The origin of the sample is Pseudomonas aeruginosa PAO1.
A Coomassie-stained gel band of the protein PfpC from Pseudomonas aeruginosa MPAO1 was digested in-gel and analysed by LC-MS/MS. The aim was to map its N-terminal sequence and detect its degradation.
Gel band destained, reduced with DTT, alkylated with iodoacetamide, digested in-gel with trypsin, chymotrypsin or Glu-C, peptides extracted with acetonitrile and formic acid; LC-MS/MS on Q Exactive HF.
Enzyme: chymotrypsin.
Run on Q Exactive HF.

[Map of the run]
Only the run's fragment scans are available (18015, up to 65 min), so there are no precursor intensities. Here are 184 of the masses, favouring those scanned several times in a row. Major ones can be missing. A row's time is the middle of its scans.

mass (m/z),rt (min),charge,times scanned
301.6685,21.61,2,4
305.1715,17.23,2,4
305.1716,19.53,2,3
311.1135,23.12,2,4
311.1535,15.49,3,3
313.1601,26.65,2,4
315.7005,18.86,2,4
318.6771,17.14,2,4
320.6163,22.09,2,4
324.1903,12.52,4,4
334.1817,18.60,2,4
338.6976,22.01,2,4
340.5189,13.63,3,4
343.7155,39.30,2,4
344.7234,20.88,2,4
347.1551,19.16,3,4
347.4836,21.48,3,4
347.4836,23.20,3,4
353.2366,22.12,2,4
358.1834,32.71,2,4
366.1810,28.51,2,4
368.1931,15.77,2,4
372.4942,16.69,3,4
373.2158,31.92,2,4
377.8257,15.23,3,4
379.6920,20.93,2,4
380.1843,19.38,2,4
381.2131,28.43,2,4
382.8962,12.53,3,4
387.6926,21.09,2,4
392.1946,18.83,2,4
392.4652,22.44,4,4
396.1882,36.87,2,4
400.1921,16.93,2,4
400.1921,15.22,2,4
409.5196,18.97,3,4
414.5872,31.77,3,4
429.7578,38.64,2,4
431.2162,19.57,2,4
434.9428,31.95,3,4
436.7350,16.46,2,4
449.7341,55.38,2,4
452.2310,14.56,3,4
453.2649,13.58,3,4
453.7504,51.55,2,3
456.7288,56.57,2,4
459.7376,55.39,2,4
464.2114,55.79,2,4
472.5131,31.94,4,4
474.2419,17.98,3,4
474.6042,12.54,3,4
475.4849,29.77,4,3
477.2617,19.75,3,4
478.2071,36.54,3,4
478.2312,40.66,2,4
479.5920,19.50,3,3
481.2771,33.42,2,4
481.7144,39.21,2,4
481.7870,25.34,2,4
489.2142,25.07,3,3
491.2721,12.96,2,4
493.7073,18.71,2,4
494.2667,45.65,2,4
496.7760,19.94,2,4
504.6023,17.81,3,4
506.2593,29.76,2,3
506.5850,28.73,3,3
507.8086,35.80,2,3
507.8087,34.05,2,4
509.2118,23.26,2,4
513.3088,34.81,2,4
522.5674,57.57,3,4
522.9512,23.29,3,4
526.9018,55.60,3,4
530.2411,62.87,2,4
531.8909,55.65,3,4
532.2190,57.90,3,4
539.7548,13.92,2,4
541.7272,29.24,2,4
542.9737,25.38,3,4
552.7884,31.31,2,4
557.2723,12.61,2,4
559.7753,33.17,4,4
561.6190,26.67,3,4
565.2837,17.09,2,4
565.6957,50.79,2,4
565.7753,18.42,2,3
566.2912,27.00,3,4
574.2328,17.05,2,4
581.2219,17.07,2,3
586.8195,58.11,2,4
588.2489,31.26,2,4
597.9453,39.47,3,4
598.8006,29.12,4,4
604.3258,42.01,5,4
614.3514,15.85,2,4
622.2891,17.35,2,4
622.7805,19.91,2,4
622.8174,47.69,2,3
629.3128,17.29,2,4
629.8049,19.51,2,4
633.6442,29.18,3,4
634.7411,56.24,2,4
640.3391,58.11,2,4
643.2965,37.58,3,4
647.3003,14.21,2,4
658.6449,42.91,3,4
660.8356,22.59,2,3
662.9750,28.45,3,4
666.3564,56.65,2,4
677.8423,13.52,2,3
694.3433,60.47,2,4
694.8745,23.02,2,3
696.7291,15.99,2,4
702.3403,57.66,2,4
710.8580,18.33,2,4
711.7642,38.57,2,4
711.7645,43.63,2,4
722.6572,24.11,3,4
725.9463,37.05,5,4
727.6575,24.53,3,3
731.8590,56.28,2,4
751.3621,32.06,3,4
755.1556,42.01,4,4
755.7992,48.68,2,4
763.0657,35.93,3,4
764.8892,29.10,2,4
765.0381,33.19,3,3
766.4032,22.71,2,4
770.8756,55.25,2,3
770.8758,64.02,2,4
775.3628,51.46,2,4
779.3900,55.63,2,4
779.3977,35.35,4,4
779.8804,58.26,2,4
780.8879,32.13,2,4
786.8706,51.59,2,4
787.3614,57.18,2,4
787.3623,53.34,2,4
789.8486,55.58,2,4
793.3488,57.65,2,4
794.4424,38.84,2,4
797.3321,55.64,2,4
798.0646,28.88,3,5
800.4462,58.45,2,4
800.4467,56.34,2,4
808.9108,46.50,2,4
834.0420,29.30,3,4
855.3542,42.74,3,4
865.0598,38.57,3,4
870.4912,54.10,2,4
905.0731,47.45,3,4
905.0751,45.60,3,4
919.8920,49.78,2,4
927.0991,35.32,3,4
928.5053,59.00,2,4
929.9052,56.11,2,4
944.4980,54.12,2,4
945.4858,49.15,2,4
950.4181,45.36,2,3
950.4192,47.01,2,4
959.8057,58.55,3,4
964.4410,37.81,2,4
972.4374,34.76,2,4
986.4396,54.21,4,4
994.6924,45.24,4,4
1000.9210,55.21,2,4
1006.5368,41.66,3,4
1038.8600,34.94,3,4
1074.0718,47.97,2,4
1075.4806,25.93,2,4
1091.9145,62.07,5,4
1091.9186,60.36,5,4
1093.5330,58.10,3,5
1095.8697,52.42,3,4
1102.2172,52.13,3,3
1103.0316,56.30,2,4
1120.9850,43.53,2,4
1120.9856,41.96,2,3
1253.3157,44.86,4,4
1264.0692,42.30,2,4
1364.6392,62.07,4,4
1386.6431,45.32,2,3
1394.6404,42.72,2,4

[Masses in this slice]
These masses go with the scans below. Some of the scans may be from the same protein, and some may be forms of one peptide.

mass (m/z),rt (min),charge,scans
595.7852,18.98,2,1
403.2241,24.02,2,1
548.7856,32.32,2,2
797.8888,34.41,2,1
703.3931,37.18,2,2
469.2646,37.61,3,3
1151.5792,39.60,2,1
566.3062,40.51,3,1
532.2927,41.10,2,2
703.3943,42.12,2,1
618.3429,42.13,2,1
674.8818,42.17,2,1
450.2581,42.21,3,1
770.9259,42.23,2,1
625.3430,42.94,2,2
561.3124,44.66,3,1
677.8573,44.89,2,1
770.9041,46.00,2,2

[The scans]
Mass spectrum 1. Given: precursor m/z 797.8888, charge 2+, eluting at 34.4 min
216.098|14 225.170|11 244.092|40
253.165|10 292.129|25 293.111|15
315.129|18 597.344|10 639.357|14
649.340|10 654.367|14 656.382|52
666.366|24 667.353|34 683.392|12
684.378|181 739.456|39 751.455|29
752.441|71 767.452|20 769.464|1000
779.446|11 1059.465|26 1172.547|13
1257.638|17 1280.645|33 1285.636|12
Peak annotations:
- a2, 216.098
- b2, 244.092
- y2-H2O, 292.129
- y2-NH3, 293.111
- b3, 315.129
- b10, 1059.465
- b11, 1172.547
- a12, 1257.638
- y11, 1280.645
- b12, 1285.636
Candidate: NEAPSSRTSELLQY
Posterior probability: 90%

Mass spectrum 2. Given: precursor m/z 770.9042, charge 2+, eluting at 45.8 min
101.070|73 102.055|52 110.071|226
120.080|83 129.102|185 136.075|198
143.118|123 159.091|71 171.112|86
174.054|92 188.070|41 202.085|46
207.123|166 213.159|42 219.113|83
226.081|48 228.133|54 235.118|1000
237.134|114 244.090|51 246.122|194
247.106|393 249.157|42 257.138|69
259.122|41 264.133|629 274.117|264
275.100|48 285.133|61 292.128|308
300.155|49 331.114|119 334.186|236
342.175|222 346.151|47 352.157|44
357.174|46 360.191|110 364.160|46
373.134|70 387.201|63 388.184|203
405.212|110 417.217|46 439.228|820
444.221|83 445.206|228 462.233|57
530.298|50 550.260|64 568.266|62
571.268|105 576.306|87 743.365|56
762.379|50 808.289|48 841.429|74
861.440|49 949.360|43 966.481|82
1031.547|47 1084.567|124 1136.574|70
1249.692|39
Peak annotations:
- a1, 101.070
- Imm-E, 102.055
- Imm-H, 110.071
- Imm-Y, 136.075
- internal IG-CO, 143.118
- internal IG, 171.112
- internal PH-CO, 207.123
- internal VL, 213.159
- internal GIG, 228.133
- internal PH, 235.118
- internal HV, 237.134
- a2, 264.133
- b2-H2O, 274.117
- b2-NH3, 275.100
- b2, 292.128
- internal IGE, 300.155
- internal PHV, 334.186
- y3, 342.175
- internal EPH-H2O, 346.151
- internal GIGE, 357.174
- internal EPH, 364.160
- b3-H2O, 387.201
- b3-NH3, 388.184
- b3, 405.212
- y4, 439.228
- b4-H2O, 444.221
- b4-NH3, 445.206
- b4, 462.233
- y5-H2O, 550.260
- y5, 568.266
- b7-H2O, 743.365
- parent-NH3²⁺, 762.379
- y9, 966.481
- b10-H2O, 1084.567
- y11, 1136.574
Candidate: QYIGIGEVLEPHVS
Posterior probability: 99%

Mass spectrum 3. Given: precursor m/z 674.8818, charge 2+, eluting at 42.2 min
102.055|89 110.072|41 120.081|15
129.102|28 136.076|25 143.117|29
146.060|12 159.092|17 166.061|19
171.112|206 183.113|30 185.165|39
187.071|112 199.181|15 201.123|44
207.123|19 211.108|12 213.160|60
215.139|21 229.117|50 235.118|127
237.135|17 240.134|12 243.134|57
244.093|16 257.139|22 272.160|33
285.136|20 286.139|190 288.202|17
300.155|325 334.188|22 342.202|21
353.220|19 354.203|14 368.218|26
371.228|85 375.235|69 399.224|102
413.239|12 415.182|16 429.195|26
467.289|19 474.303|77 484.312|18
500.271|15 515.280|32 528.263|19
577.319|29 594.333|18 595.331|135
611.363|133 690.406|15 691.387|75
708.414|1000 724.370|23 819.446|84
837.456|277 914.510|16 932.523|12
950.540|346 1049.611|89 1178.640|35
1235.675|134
Peak annotations:
- Imm-E, 102.055
- Imm-H, 110.072
- a2, 143.117
- b2, 171.112
- internal VL-CO, 185.165
- internal GE, 187.071
- internal EV-CO, 201.123
- internal PH-CO, 207.123
- internal EV-H2O, 211.108
- internal VL, 213.160
- internal LE-CO, 215.139
- internal EV, 229.117
- internal PH, 235.118
- internal HV, 237.135
- internal LE, 243.134
- a3, 272.160
- internal GEV, 286.139
- y2, 288.202
- b3, 300.155
- internal PHV, 334.188
- internal EVL, 342.202
- a4, 371.228
- y3, 375.235
- b4, 399.224
- y4, 474.303
- internal PHVSR, 577.319
- y5-NH3, 594.333
- y5, 611.363
- y6-H2O, 690.406
- y6-NH3, 691.387
- y6, 708.414
- y7-H2O, 819.446
- y7, 837.456
- y8-H2O, 932.523
- y8, 950.540
- y9, 1049.611
- y11, 1235.675
Candidate: IGEVLEPHVSRL
Posterior probability: 99%

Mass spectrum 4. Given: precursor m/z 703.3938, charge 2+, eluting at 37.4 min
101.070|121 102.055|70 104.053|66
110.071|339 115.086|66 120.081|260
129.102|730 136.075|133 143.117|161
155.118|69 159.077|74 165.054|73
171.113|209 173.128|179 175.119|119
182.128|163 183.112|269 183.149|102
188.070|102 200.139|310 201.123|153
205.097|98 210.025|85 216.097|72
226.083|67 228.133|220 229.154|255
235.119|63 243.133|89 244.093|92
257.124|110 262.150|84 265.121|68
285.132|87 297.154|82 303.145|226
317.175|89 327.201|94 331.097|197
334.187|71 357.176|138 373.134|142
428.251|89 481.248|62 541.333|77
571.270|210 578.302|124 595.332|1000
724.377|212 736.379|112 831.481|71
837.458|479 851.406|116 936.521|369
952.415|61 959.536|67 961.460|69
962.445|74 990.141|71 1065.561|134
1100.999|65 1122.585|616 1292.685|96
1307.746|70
Peak annotations:
- Imm-E, 102.055
- Imm-H, 110.071
- a2, 143.117
- b2, 171.113
- y1, 175.119
- internal GIG, 228.133
- y2, 262.150
- internal PHV, 334.187
- internal GIGE, 357.176
- y4-NH3, 481.248
- y5-NH3, 578.302
- y5, 595.332
- y6, 724.377
- y7, 837.458
- y8, 936.521
- y9, 1065.561
- y10, 1122.585
- y12, 1292.685
Candidate: IGIGEVLEPHVSR
Posterior probability: 99%

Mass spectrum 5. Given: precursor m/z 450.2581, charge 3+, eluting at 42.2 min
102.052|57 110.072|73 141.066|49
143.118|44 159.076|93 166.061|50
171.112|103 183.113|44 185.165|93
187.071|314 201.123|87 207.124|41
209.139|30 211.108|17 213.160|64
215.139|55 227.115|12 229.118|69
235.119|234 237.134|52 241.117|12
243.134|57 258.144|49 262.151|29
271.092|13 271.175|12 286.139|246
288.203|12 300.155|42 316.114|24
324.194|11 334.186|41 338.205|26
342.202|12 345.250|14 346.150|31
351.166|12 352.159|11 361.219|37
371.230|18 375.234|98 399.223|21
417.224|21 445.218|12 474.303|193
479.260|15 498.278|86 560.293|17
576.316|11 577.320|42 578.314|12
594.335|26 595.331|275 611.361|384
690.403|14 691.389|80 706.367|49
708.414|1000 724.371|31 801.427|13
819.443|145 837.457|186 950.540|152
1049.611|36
The same neutral mass as scan 3, at another charge and at about the same time. The peaks in common include scan 3's y2, y3, y4, y5, y6, y7, y8 and y9.
Peak annotations:
- Imm-H, 110.072
- a2, 143.118
- internal GE-CO, 159.076
- b2, 171.112
- internal VL-CO, 185.165
- internal GE, 187.071
- internal EV-CO, 201.123
- internal PH-CO, 207.124
- internal HV-CO, 209.139
- internal EV-H2O, 211.108
- internal VL, 213.160
- internal LE-CO, 215.139
- internal EV, 229.118
- internal PH, 235.119
- internal HV, 237.134
- internal LE, 243.134
- y2-NH3, 271.175
- internal GEV, 286.139
- y2, 288.203
- b3, 300.155
- internal EVL-H2O, 324.194
- internal PHV, 334.186
- internal EVL, 342.202
- a4, 371.230
- y3, 375.234
- b4, 399.223
- y4, 474.303
- internal PHVSR, 577.320
- y5-NH3, 594.335
- y5, 611.361
- y6-H2O, 690.403
- y6-NH3, 691.389
- y6, 708.414
- y7-H2O, 819.443
- y7, 837.457
- y8, 950.540
- y9, 1049.611
Candidate: IGEVLEPHVSRL
Posterior probability: 99%

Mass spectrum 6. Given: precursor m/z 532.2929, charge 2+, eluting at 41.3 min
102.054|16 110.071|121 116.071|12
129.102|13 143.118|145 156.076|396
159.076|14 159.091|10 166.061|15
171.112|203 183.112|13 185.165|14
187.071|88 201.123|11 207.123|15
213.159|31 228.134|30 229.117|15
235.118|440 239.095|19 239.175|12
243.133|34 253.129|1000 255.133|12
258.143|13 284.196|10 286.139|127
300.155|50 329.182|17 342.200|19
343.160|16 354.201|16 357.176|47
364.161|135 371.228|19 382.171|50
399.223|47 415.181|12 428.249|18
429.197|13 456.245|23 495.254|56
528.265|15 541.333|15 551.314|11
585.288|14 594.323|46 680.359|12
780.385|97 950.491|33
Against scan 4, the neutral mass is about 342.20 Da lighter. The peaks in common include that scan's b2. Moved by the same mass: scan 4's y5 to 253.129 (y2 here), y6 to 382.171 (y3 here), y7 to 495.254 (y4 here), y8 to 594.323 (y5 here), y10 to 780.385 (y7 here).
Peak annotations:
- Imm-E, 102.054
- Imm-H, 110.071
- a2, 143.118
- y1, 156.076
- internal GE-CO, 159.076
- b2, 171.112
- internal VL-CO, 185.165
- internal GE, 187.071
- internal EV-CO, 201.123
- internal VL, 213.159
- internal GIG, 228.134
- internal EV, 229.117
- y2-H2O, 235.118
- internal LE, 243.133
- y2, 253.129
- b3, 284.196
- internal GEV, 286.139
- internal IGE, 300.155
- internal EVL, 342.200
- internal GIGE, 357.176
- y3-H2O, 364.161
- y3, 382.171
- internal IGEV, 399.223
- y4, 495.254
- b6-H2O, 551.314
- y5, 594.323
- y7, 780.385
- y9, 950.491
Candidate: IGIGEVLEPH
Posterior probability: 99%

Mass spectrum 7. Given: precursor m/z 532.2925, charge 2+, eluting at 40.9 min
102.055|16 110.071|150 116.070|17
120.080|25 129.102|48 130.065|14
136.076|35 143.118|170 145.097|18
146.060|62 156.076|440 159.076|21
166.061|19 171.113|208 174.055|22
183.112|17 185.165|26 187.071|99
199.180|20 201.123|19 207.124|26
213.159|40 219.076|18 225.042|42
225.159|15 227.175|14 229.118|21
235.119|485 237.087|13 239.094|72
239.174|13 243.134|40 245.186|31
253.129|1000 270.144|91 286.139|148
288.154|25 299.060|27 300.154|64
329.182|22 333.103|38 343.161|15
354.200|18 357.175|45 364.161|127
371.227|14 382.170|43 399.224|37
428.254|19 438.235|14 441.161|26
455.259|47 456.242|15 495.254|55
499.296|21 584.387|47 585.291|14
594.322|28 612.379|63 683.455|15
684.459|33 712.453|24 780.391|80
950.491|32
The same precursor as scan 6 and at about the same time. Recurring here: scan 6's b2, y1, y2, y3, y4, y5, y7 and y9.
Peak annotations:
- Imm-E, 102.055
- Imm-H, 110.071
- a2, 143.118
- y1, 156.076
- internal GE-CO, 159.076
- b2, 171.113
- internal VL-CO, 185.165
- internal GE, 187.071
- internal EV-CO, 201.123
- internal VL, 213.159
- internal EV, 229.118
- y2-H2O, 235.119
- internal LE, 243.134
- y2, 253.129
- internal GEV, 286.139
- internal IGE, 300.154
- internal GIGE, 357.175
- y3-H2O, 364.161
- y3, 382.170
- internal IGEV, 399.224
- y8-H2O²⁺, 438.235
- y4, 495.254
- y5, 594.322
- y7, 780.391
- y9, 950.491
Candidate: IGIGEVLEPH
Posterior probability: 99%

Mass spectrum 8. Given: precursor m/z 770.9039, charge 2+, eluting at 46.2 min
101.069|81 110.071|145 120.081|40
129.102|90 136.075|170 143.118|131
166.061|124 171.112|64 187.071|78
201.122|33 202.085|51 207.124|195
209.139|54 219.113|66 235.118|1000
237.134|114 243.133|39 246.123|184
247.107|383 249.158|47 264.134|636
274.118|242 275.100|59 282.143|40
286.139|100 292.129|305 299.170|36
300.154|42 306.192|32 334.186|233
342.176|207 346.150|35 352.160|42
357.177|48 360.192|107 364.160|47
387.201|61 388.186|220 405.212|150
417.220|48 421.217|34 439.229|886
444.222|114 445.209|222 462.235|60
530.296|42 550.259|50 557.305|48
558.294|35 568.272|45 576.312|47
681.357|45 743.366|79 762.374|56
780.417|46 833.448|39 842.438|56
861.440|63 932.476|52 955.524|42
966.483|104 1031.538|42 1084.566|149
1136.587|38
The same precursor as scan 2 and at about the same time. Shared peaks include scan 2's b2, b3, b4, y3, y4, y5, y9 and y11.
Peak annotations:
- a1, 101.069
- Imm-H, 110.071
- Imm-Y, 136.075
- internal IG-CO, 143.118
- internal IG, 171.112
- internal GE, 187.071
- internal PH-CO, 207.124
- internal HV-CO, 209.139
- internal PH, 235.118
- internal HV, 237.134
- internal LE, 243.133
- a2, 264.134
- b2-H2O, 274.118
- b2-NH3, 275.100
- internal IGE-H2O, 282.143
- internal GEV, 286.139
- b2, 292.129
- internal IGE, 300.154
- internal PHV, 334.186
- y3, 342.176
- internal EPH-H2O, 346.150
- internal GIGE, 357.177
- internal EPH, 364.160
- b3-H2O, 387.201
- b3-NH3, 388.186
- b3, 405.212
- y4-H2O, 421.217
- y4, 439.229
- b4-H2O, 444.222
- b4-NH3, 445.209
- b4, 462.235
- y5-H2O, 550.259
- b5-H2O, 557.305
- b5-NH3, 558.294
- y5, 568.272
- y6, 681.357
- b7-H2O, 743.366
- y7, 780.417
- b8-H2O, 842.438
- b9-H2O, 955.524
- y9, 966.483
- b10-H2O, 1084.566
- y11, 1136.587
Candidate: QYIGIGEVLEPHVS
Posterior probability: 99%

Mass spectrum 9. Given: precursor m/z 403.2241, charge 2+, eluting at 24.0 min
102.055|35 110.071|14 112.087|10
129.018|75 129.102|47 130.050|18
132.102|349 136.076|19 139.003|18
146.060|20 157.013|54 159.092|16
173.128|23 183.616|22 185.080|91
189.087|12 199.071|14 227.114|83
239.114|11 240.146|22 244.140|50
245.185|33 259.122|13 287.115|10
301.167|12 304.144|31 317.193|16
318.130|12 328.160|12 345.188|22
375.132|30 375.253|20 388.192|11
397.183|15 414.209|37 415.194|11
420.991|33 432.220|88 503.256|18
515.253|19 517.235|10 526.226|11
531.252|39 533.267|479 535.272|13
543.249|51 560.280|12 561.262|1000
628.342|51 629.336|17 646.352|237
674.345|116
Peak annotations:
- Imm-E, 102.055
- Imm-R-NH3, 112.087
- y1, 132.102
- internal TS, 189.087
- b2-NH3, 227.114
- b2, 244.140
- y2, 245.185
- a3, 317.193
- internal TSE, 318.130
- b3-NH3, 328.160
- b3, 345.188
- b4-H2O, 414.209
- b4-NH3, 415.194
- b4, 432.220
- a5, 533.267
- b5-H2O, 543.249
- b5, 561.262
- a6, 646.352
- b6, 674.345
Candidate: SRTSELL
Posterior probability: 99%

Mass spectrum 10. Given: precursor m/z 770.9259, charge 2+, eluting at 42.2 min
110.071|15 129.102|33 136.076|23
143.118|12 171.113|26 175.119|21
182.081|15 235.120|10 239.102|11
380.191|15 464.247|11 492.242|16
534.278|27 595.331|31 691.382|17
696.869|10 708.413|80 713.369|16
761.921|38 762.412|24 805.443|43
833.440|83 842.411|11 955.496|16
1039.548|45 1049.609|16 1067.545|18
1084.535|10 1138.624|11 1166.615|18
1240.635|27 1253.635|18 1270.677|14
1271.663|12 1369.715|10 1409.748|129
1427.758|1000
Against scan 5, this peptide measures about 192.08 Da heavier. The peaks in common include that scan's b2, y6 and y9. Moved by the same mass: that scan's b3 to 492.242 (b5 here).
Peak annotations:
- Imm-H, 110.071
- a2, 143.118
- b2, 171.113
- internal PH, 235.120
- a5, 464.247
- b5, 492.242
- b10²⁺, 534.278
- y6-NH3, 691.382
- b13-NH3²⁺, 696.869
- y6, 708.413
- parent-H2O²⁺, 761.921
- parent-NH3²⁺, 762.412
- a8, 805.443
- b8, 833.440
- a10, 1039.548
- y9, 1049.609
- b10, 1067.545
- a11, 1138.624
- b11, 1166.615
- y11-NH3, 1240.635
- b12, 1253.635
- b13, 1409.748
- y13, 1427.758
Candidate: IGIGEVLEPHVSRL, carrying a sodium ion in place of a proton (+21.982 Da) at an undetermined site
Posterior probability: 90%

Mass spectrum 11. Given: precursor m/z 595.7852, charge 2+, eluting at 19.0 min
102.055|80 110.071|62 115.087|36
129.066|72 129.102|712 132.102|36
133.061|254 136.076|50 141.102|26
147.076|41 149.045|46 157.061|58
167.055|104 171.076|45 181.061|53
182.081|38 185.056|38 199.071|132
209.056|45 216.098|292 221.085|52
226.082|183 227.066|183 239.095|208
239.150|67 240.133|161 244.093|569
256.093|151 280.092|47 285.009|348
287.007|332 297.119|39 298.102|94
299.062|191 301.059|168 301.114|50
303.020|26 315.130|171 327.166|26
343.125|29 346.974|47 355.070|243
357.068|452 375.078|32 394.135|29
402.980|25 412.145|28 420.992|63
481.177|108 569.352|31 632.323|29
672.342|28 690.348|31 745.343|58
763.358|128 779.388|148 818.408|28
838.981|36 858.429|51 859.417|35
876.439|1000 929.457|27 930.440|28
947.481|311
Compared with scan 1, the neutral mass is about 404.21 Da lighter. The peaks in common include that scan's b2 and b3. Shifted by that mass: that scan's y11 to 876.439 (y8 here).
Peak annotations:
- Imm-E, 102.055
- y1, 132.102
- a2, 216.098
- b2-H2O, 226.082
- b2-NH3, 227.066
- b2, 244.093
- b3-H2O, 297.119
- b3-NH3, 298.102
- b3, 315.130
- y7, 779.388
- y8-H2O, 858.429
- y8-NH3, 859.417
- y8, 876.439
- y9, 947.481
Candidate: NEAPSSRTSEL
Posterior probability: 99%

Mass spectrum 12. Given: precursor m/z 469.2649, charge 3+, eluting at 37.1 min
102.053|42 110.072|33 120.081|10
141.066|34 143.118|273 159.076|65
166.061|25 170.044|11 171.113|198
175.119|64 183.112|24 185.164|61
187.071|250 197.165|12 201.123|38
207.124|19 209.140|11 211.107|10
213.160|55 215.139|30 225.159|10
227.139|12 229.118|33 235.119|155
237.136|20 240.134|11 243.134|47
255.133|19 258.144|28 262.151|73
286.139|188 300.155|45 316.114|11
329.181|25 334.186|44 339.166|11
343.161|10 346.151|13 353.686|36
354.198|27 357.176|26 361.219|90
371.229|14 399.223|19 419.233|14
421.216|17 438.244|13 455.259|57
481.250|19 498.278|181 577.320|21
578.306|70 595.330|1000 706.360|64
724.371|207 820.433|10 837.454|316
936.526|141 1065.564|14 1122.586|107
Same neutral mass as scan 4, at another charge and at about the same time. The peaks in common include that scan's y1, y2, y5, y6, y7, y8, y9 and y10.
Peak annotations:
- Imm-E, 102.053
- Imm-H, 110.072
- a2, 143.118
- internal GE-CO, 159.076
- b2, 171.113
- y1, 175.119
- internal VL-CO, 185.164
- internal GE, 187.071
- internal EV-CO, 201.123
- internal PH-CO, 207.124
- internal HV-CO, 209.140
- internal EV-H2O, 211.107
- internal VL, 213.160
- internal LE-CO, 215.139
- internal EV, 229.118
- internal PH, 235.119
- internal HV, 237.136
- internal LE, 243.134
- y2, 262.151
- internal GEV, 286.139
- internal IGE, 300.155
- internal PHV, 334.186
- y6-H2O²⁺, 353.686
- internal GIGE, 357.176
- y3, 361.219
- internal IGEV, 399.223
- y7²⁺, 419.233
- internal PHVS, 421.216
- y4-NH3, 481.250
- y4, 498.278
- y5-H2O, 577.320
- y5-NH3, 578.306
- y5, 595.330
- y6-H2O, 706.360
- y6, 724.371
- y7-NH3, 820.433
- y7, 837.454
- y8, 936.526
- y9, 1065.564
- y10, 1122.586
Candidate: IGIGEVLEPHVSR
Posterior probability: 99%

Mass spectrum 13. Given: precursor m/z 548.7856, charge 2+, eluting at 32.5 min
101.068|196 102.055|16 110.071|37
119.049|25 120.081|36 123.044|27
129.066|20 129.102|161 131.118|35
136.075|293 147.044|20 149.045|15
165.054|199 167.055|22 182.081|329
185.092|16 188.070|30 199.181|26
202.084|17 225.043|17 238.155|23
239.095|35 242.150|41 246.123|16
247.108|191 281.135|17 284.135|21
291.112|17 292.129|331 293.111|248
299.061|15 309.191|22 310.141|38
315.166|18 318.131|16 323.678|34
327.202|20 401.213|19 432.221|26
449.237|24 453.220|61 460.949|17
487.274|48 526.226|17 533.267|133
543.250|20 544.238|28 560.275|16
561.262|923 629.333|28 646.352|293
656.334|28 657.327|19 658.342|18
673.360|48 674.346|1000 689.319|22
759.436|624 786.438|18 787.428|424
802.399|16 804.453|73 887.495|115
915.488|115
Relative to scan 9, this peptide measures about 291.12 Da heavier. Recurring here: scan 9's b4, b5 and b6.
Peak annotations:
- Imm-E, 102.055
- Imm-Y, 136.075
- y1, 182.081
- internal LQ, 242.150
- b5²⁺, 281.135
- y2-H2O, 292.129
- y2-NH3, 293.111
- y2, 310.141
- internal TSE, 318.131
- b4, 432.221
- b8-H2O²⁺, 449.237
- a5, 533.267
- b5-H2O, 543.250
- b5-NH3, 544.238
- b5, 561.262
- a6, 646.352
- b6-H2O, 656.334
- b6, 674.346
- a7, 759.436
- b7, 787.428
- a8, 887.495
- b8, 915.488
Candidate: SRTSELLQY
Posterior probability: 99%

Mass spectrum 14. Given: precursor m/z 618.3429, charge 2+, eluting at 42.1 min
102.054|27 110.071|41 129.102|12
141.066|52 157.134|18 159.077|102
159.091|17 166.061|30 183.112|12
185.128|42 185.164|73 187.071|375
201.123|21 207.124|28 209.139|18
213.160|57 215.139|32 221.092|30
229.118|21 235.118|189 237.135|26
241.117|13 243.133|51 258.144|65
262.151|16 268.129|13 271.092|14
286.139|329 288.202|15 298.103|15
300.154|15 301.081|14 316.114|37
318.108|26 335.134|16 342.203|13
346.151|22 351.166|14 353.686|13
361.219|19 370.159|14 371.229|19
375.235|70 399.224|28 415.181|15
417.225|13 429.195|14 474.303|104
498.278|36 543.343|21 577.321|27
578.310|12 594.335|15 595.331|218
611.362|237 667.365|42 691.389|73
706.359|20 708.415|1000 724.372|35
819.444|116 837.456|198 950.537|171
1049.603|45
Relative to scan 3, this peptide measures about 113.08 Da lighter. The peaks in common include that scan's y2, y3, y4, y5, y6, y7, y8 and y9. Shifted by that mass: scan 3's b3 to 187.071 (b2 here), b4 to 286.139 (b3 here).
Peak annotations:
- Imm-E, 102.054
- Imm-H, 110.071
- a2, 159.077
- internal VL-CO, 185.164
- b2, 187.071
- internal EV-CO, 201.123
- internal PH-CO, 207.124
- internal HV-CO, 209.139
- internal VL, 213.160
- internal LE-CO, 215.139
- internal EV, 229.118
- internal PH, 235.118
- internal HV, 237.135
- internal LE, 243.133
- a3, 258.144
- b3-H2O, 268.129
- b3, 286.139
- y2, 288.202
- internal EVL, 342.203
- a4, 371.229
- y3, 375.235
- b4, 399.224
- y4, 474.303
- internal PHVSR, 577.321
- y5-NH3, 594.335
- y5, 611.362
- y6-NH3, 691.389
- y6, 708.415
- y7-H2O, 819.444
- y7, 837.456
- y8, 950.537
- y9, 1049.603
Candidate: GEVLEPHVSRL
Posterior probability: 99%

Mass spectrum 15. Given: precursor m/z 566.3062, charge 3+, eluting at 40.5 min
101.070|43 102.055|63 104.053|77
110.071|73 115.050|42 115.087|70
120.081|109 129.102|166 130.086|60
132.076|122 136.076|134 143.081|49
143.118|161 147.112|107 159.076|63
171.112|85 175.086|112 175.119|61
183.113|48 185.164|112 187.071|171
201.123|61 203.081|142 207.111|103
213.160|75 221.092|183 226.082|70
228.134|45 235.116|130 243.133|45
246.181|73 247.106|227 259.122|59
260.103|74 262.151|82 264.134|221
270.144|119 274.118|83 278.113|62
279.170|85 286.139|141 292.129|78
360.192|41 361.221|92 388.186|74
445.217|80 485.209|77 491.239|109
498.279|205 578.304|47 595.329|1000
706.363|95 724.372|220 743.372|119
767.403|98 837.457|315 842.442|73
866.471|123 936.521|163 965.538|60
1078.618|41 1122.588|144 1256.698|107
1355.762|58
Against scan 2, the neutral mass is about 156.10 Da heavier. The peaks in common include that scan's b2. Moved by the same mass: that scan's y3 to 498.279 (y4 here), y4 to 595.329 (y5 here), y5 to 724.372 (y6 here), y9 to 1122.588 (y10 here).
Peak annotations:
- a1, 101.070
- Imm-E, 102.055
- Imm-H, 110.071
- Imm-Y, 136.076
- internal IG-CO, 143.118
- internal GE-CO, 159.076
- internal IG, 171.112
- y1, 175.119
- internal VL-CO, 185.164
- internal GE, 187.071
- internal VL, 213.160
- internal GIG, 228.134
- internal LE, 243.133
- y2, 262.151
- a2, 264.134
- b2-H2O, 274.118
- internal GEV, 286.139
- b2, 292.129
- y3, 361.221
- b3-NH3, 388.186
- y4, 498.279
- y5-NH3, 578.304
- y5, 595.329
- y6-H2O, 706.363
- y6, 724.372
- b7-H2O, 743.372
- y7, 837.457
- b8-H2O, 842.442
- y8, 936.521
- y10, 1122.588
Candidate: QYIGIGEVLEPHVSR
Posterior probability: 99%

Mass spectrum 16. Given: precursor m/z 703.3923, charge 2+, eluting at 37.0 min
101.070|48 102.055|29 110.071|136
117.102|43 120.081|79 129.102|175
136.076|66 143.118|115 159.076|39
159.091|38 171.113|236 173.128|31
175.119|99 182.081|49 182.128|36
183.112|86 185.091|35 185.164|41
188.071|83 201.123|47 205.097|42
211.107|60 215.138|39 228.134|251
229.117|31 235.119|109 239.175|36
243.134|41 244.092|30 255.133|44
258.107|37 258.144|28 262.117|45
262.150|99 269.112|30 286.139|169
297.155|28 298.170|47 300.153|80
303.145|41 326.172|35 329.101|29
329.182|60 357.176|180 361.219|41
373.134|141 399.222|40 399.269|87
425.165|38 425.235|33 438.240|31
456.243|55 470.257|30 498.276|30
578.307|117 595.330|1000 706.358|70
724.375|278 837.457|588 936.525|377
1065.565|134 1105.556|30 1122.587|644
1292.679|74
Same neutral mass as scan 12, at another charge and at about the same time. Shared peaks include that scan's y3, y4, y5, y6, y7, y8, y9 and y10.
Peak annotations:
- Imm-E, 102.055
- Imm-H, 110.071
- a2, 143.118
- b2, 171.113
- y1, 175.119
- internal EV-CO, 201.123
- internal EV-H2O, 211.107
- internal LE-CO, 215.138
- internal GIG, 228.134
- internal EV, 229.117
- internal PH, 235.119
- internal LE, 243.134
- y2, 262.150
- internal GEV, 286.139
- internal IGE, 300.153
- internal GIGE, 357.176
- y3, 361.219
- internal IGEV, 399.222
- b5, 470.257
- y4, 498.276
- y5-NH3, 578.307
- y5, 595.330
- y6-H2O, 706.358
- y6, 724.375
- y7, 837.457
- y8, 936.525
- y9, 1065.565
- y10-NH3, 1105.556
- y10, 1122.587
- y12, 1292.679
Candidate: IGIGEVLEPHVSR
Posterior probability: 99%

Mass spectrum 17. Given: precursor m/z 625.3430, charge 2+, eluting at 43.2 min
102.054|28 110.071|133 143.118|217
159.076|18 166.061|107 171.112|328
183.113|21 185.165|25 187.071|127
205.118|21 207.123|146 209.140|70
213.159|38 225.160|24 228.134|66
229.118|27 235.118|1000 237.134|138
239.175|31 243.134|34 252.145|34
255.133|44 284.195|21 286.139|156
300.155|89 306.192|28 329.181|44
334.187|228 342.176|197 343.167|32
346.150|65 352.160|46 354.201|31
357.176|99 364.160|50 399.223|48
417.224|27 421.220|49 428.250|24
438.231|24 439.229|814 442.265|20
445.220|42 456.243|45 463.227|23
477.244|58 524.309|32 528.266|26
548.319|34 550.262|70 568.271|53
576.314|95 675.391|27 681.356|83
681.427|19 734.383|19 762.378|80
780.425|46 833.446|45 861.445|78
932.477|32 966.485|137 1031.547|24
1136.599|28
Relative to scan 16, the neutral mass is about 156.10 Da lighter. Recurring here: that scan's b2. Moved by the same mass: that scan's y3 to 205.118 (y2 here), y4 to 342.176 (y3 here), y5 to 439.229 (y4 here), y6 to 568.271 (y5 here), y7 to 681.356 (y6 here).
Peak annotations:
- Imm-E, 102.054
- Imm-H, 110.071
- a2, 143.118
- b2, 171.112
- y2, 205.118
- internal GIG, 228.134
- b3, 284.195
- internal GEV, 286.139
- internal IGE, 300.155
- internal PHV, 334.187
- y3, 342.176
- internal EPH-H2O, 346.150
- internal GIGE, 357.176
- internal EPH, 364.160
- internal IGEV, 399.223
- y4-H2O, 421.220
- y4, 439.229
- internal EPHV, 463.227
- internal LEPH, 477.244
- y5-H2O, 550.262
- y5, 568.271
- y6, 681.356
- y7, 780.425
- y9, 966.485
- y11, 1136.599
Candidate: IGIGEVLEPHVS
Posterior probability: 99%

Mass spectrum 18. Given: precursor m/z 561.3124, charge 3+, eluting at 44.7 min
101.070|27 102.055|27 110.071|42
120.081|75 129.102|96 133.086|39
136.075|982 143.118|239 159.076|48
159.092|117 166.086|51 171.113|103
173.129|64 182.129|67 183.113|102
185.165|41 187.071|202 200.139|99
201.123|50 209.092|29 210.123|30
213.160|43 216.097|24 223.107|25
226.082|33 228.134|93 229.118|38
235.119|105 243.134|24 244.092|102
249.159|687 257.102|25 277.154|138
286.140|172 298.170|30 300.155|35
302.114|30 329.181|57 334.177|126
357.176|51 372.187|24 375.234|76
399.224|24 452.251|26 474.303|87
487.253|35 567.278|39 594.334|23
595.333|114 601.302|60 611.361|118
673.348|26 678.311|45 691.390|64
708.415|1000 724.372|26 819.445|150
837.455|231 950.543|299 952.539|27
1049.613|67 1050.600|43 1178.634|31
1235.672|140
Relative to scan 5, the neutral mass is about 333.16 Da heavier. Shared peaks include scan 5's y3, y4, y5, y6, y7, y8 and y9.
Peak annotations:
- Imm-E, 102.055
- Imm-H, 110.071
- Imm-Y, 136.075
- internal IG-CO, 143.118
- internal GE-CO, 159.076
- internal IG, 171.113
- internal VL-CO, 185.165
- internal GE, 187.071
- internal EV-CO, 201.123
- internal VL, 213.160
- internal GIG, 228.134
- internal EV, 229.118
- internal PH, 235.119
- internal LE, 243.134
- a2, 249.159
- b2, 277.154
- internal GEV, 286.140
- internal IGE, 300.155
- b3, 334.177
- internal GIGE, 357.176
- y3, 375.234
- internal IGEV, 399.224
- y4, 474.303
- y5-NH3, 594.334
- y5, 611.361
- y6-NH3, 691.390
- y6, 708.415
- y7-H2O, 819.445
- y7, 837.455
- y8, 950.543
- y9, 1049.613
- y11, 1235.672
Candidate: YIGIGEVLEPHVSRL
Posterior probability: 99%

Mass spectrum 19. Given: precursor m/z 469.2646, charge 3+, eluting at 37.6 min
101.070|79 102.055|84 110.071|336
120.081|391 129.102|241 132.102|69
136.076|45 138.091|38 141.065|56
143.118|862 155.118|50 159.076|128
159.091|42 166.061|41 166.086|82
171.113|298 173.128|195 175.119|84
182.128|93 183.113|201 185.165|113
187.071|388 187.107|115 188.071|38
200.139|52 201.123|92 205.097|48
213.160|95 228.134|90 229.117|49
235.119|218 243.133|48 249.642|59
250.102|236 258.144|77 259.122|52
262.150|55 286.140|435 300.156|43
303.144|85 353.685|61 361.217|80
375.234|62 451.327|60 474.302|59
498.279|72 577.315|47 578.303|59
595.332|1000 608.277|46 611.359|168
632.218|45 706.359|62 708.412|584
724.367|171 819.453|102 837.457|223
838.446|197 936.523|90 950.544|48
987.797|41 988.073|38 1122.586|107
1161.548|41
Same precursor as scan 12 and at about the same time. Shared peaks include scan 12's y2, y3, y4, y5, y6, y7, y8 and y10.
Peak annotations:
- Imm-E, 102.055
- Imm-H, 110.071
- a2, 143.118
- internal GE-CO, 159.076
- b2, 171.113
- y1, 175.119
- internal VL-CO, 185.165
- internal GE, 187.071
- internal VS, 187.107
- internal EV-CO, 201.123
- internal VL, 213.160
- internal GIG, 228.134
- internal EV, 229.117
- internal PH, 235.119
- internal LE, 243.133
- y4²⁺, 249.642
- y2, 262.150
- internal GEV, 286.140
- internal IGE, 300.156
- y6-H2O²⁺, 353.685
- y3, 361.217
- y4, 498.279
- y5-H2O, 577.315
- y5-NH3, 578.303
- y5, 595.332
- y6-H2O, 706.359
- y6, 724.367
- y7-H2O, 819.453
- y7, 837.457
- y8, 936.523
- y10, 1122.586
Candidate: IGIGEVLEPHVSR
Posterior probability: 98%

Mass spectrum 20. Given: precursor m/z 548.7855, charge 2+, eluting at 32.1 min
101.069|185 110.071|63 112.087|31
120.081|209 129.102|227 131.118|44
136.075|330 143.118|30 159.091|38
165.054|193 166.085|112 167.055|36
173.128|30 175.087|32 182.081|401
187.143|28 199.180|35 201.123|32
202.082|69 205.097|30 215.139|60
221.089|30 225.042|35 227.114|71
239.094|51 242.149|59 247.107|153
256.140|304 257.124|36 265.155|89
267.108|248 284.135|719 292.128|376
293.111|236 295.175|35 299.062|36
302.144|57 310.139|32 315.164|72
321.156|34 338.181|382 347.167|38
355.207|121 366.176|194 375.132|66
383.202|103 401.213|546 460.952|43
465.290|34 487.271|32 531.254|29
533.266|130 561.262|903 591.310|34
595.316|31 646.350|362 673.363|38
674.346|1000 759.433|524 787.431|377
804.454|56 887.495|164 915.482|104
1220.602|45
Same precursor as scan 13 and at about the same time. Recurring here: scan 13's b5, b6, b7, b8, y1 and y2.
Peak annotations:
- Imm-R-NH3, 112.087
- Imm-Y, 136.075
- y1, 182.081
- b2-NH3, 227.114
- y2-H2O, 292.128
- y2-NH3, 293.111
- y2, 310.139
- a5, 533.266
- b5, 561.262
- a6, 646.350
- b6, 674.346
- a7, 759.433
- b7, 787.431
- a8, 887.495
- b8, 915.482
Candidate: SRTSELLQY
Posterior probability: 99%

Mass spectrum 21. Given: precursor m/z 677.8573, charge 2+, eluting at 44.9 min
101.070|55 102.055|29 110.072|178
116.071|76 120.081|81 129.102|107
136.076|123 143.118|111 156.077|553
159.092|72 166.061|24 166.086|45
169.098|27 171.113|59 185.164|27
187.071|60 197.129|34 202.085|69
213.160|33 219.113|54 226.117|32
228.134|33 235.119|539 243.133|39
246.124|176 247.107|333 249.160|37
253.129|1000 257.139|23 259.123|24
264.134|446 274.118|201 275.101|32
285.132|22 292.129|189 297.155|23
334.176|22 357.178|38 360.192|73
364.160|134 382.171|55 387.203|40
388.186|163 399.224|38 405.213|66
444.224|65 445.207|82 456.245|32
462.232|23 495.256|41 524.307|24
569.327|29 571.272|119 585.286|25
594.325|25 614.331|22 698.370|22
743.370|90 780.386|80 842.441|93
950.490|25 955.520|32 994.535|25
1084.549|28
Relative to scan 8, the neutral mass is about 186.09 Da lighter. The peaks in common include that scan's b2, b3 and b4. Moved by the same mass: scan 8's y4 to 253.129 (y2 here), y5 to 382.171 (y3 here), y6 to 495.256 (y4 here), y7 to 594.325 (y5 here), y9 to 780.386 (y7 here).
Peak annotations:
- a1, 101.070
- Imm-E, 102.055
- Imm-H, 110.072
- Imm-Y, 136.076
- internal IG-CO, 143.118
- y1, 156.077
- internal IG, 171.113
- internal VL-CO, 185.164
- internal GE, 187.071
- internal VL, 213.160
- internal GIG, 228.134
- y2-H2O, 235.119
- internal LE, 243.133
- y2, 253.129
- a2, 264.134
- b2-H2O, 274.118
- b2-NH3, 275.101
- b2, 292.129
- internal YIG, 334.176
- internal GIGE, 357.178
- y3-H2O, 364.160
- y3, 382.171
- b3-H2O, 387.203
- b3-NH3, 388.186
- internal IGEV, 399.224
- b3, 405.213
- b4-H2O, 444.224
- b4-NH3, 445.207
- b4, 462.232
- y4, 495.256
- y5, 594.325
- b6-H2O, 614.331
- b7-H2O, 743.370
- y7, 780.386
- b8-H2O, 842.441
- y9, 950.490
- b9-H2O, 955.520
Candidate: QYIGIGEVLEPH
Posterior probability: 90%

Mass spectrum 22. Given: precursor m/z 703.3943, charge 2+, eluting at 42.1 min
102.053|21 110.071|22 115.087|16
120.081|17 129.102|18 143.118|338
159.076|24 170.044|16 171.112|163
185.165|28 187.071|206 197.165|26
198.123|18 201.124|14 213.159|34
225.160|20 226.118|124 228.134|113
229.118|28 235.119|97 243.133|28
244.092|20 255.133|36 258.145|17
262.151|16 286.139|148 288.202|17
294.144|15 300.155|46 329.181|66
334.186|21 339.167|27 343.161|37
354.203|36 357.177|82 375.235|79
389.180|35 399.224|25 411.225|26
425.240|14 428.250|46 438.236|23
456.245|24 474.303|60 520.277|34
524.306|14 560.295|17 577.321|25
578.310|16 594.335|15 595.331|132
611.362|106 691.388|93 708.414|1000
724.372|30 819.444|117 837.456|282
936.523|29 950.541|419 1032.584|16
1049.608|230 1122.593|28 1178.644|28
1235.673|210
Against scan 5, the neutral mass is about 57.02 Da heavier. Recurring here: scan 5's y2, y3, y4, y5, y6, y7, y8 and y9. Shifted by that mass: scan 5's b2 to 228.134 (b3 here), b3 to 357.177 (b4 here), b4 to 456.245 (b5 here).
Peak annotations:
- Imm-E, 102.053
- Imm-H, 110.071
- a2, 143.118
- internal GE-CO, 159.076
- b2, 171.112
- internal VL-CO, 185.165
- internal GE, 187.071
- internal EV-CO, 201.124
- internal VL, 213.159
- b3, 228.134
- internal EV, 229.118
- internal PH, 235.119
- internal LE, 243.133
- internal GEV, 286.139
- y2, 288.202
- internal IGE, 300.155
- a4, 329.181
- internal PHV, 334.186
- b4-H2O, 339.167
- b4, 357.177
- y3, 375.235
- internal IGEV, 399.224
- a5, 428.250
- b5-H2O, 438.236
- b5, 456.245
- y4, 474.303
- internal PHVSR, 577.321
- y5-NH3, 594.335
- y5, 611.362
- y6-NH3, 691.388
- y6, 708.414
- y7-H2O, 819.444
- y7, 837.456
- y8, 950.541
- y9-NH3, 1032.584
- y9, 1049.608
- y10, 1178.644
- y11, 1235.673
Candidate: GIGEVLEPHVSRL
Posterior probability: 99%

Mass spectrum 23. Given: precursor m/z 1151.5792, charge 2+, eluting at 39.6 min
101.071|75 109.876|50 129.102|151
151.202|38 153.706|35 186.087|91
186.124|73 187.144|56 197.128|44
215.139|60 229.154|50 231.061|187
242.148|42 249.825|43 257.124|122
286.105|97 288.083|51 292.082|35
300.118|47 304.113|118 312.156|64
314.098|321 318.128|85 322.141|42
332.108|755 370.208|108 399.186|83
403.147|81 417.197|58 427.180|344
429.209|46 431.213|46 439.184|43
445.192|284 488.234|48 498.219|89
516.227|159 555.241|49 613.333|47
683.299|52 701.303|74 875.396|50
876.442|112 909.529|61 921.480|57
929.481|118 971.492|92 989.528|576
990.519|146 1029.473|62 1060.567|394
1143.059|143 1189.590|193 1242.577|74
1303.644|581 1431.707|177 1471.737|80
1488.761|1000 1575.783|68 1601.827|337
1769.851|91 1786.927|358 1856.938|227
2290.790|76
Peak annotations:
- Imm-Q, 101.071
- internal GQ, 186.087
- internal GK, 186.124
- internal TI-CO, 187.144
- internal TI-H2O, 197.128
- internal TI, 215.139
- b2, 231.061
- internal QL, 242.148
- internal AGQ, 257.124
- internal TSE-H2O, 300.118
- a3, 304.113
- b3-H2O, 314.098
- internal TSE, 318.128
- b3, 332.108
- internal IAGQ, 370.208
- a4, 417.197
- b4-H2O, 427.180
- internal GKNE, 429.209
- internal TSEL, 431.213
- b4, 445.192
- a5, 488.234
- b5-H2O, 498.219
- b5, 516.227
- b6-H2O, 555.241
- b7-H2O, 683.299
- b7, 701.303
- y18²⁺, 929.481
- y9, 989.528
- b20²⁺, 1029.473
- y10, 1060.567
- parent-NH3²⁺, 1143.059
- y11, 1189.590
- b12, 1242.577
- y12, 1303.644
- y14-NH3, 1471.737
- y14, 1488.761
- y15, 1601.827
- y17, 1786.927
Candidate: DDTIAGQLGKNEAPSSRTSELL
Posterior probability: 99%

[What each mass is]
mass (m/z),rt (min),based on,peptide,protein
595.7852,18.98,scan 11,NEAPSSRTSEL,Putative 2C-like protein phosphatase (C6JW52)
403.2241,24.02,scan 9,SRTSELL,Putative 2C-like protein phosphatase (C6JW52)
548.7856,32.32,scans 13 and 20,SRTSELLQY,Putative 2C-like protein phosphatase (C6JW52)
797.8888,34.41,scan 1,NEAPSSRTSELLQY,Putative 2C-like protein phosphatase (C6JW52)
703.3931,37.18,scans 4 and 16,IGIGEVLEPHVSR,Putative 2C-like protein phosphatase (C6JW52)
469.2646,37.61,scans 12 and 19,IGIGEVLEPHVSR,Putative 2C-like protein phosphatase (C6JW52)
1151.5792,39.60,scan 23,DDTIAGQLGKNEAPSSRTSELL,Putative 2C-like protein phosphatase (C6JW52)
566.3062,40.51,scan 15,QYIGIGEVLEPHVSR,Putative 2C-like protein phosphatase (C6JW52)
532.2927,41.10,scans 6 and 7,IGIGEVLEPH,Putative 2C-like protein phosphatase (C6JW52)
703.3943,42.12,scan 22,GIGEVLEPHVSRL,Putative 2C-like protein phosphatase (C6JW52)
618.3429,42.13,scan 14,GEVLEPHVSRL,Putative 2C-like protein phosphatase (C6JW52)
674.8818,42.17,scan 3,IGEVLEPHVSRL,Putative 2C-like protein phosphatase (C6JW52)
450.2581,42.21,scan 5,IGEVLEPHVSRL,Putative 2C-like protein phosphatase (C6JW52)
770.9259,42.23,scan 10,IGIGEVLEPHVSRL with a sodium ion in place of a proton (+21.982 Da); the site is not settled,Putative 2C-like protein phosphatase (C6JW52)
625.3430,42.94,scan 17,IGIGEVLEPHVS,Putative 2C-like protein phosphatase (C6JW52)
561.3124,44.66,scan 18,YIGIGEVLEPHVSRL,Putative 2C-like protein phosphatase (C6JW52)
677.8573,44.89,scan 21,QYIGIGEVLEPH,Putative 2C-like protein phosphatase (C6JW52)
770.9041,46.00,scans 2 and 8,QYIGIGEVLEPHVS,Putative 2C-like protein phosphatase (C6JW52)

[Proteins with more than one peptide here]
- Scans 1, 2, 3, 4, 5, 6, 7, 8, 9, 10, 11, 12, 13, 14, 15, 16, 17, 18, 19, 20, 21, 22 and 23: 16 peptides of Putative 2C-like protein phosphatase (PA4673.14, C6JW52). These scans cover residues 167-204 of its 365 residues.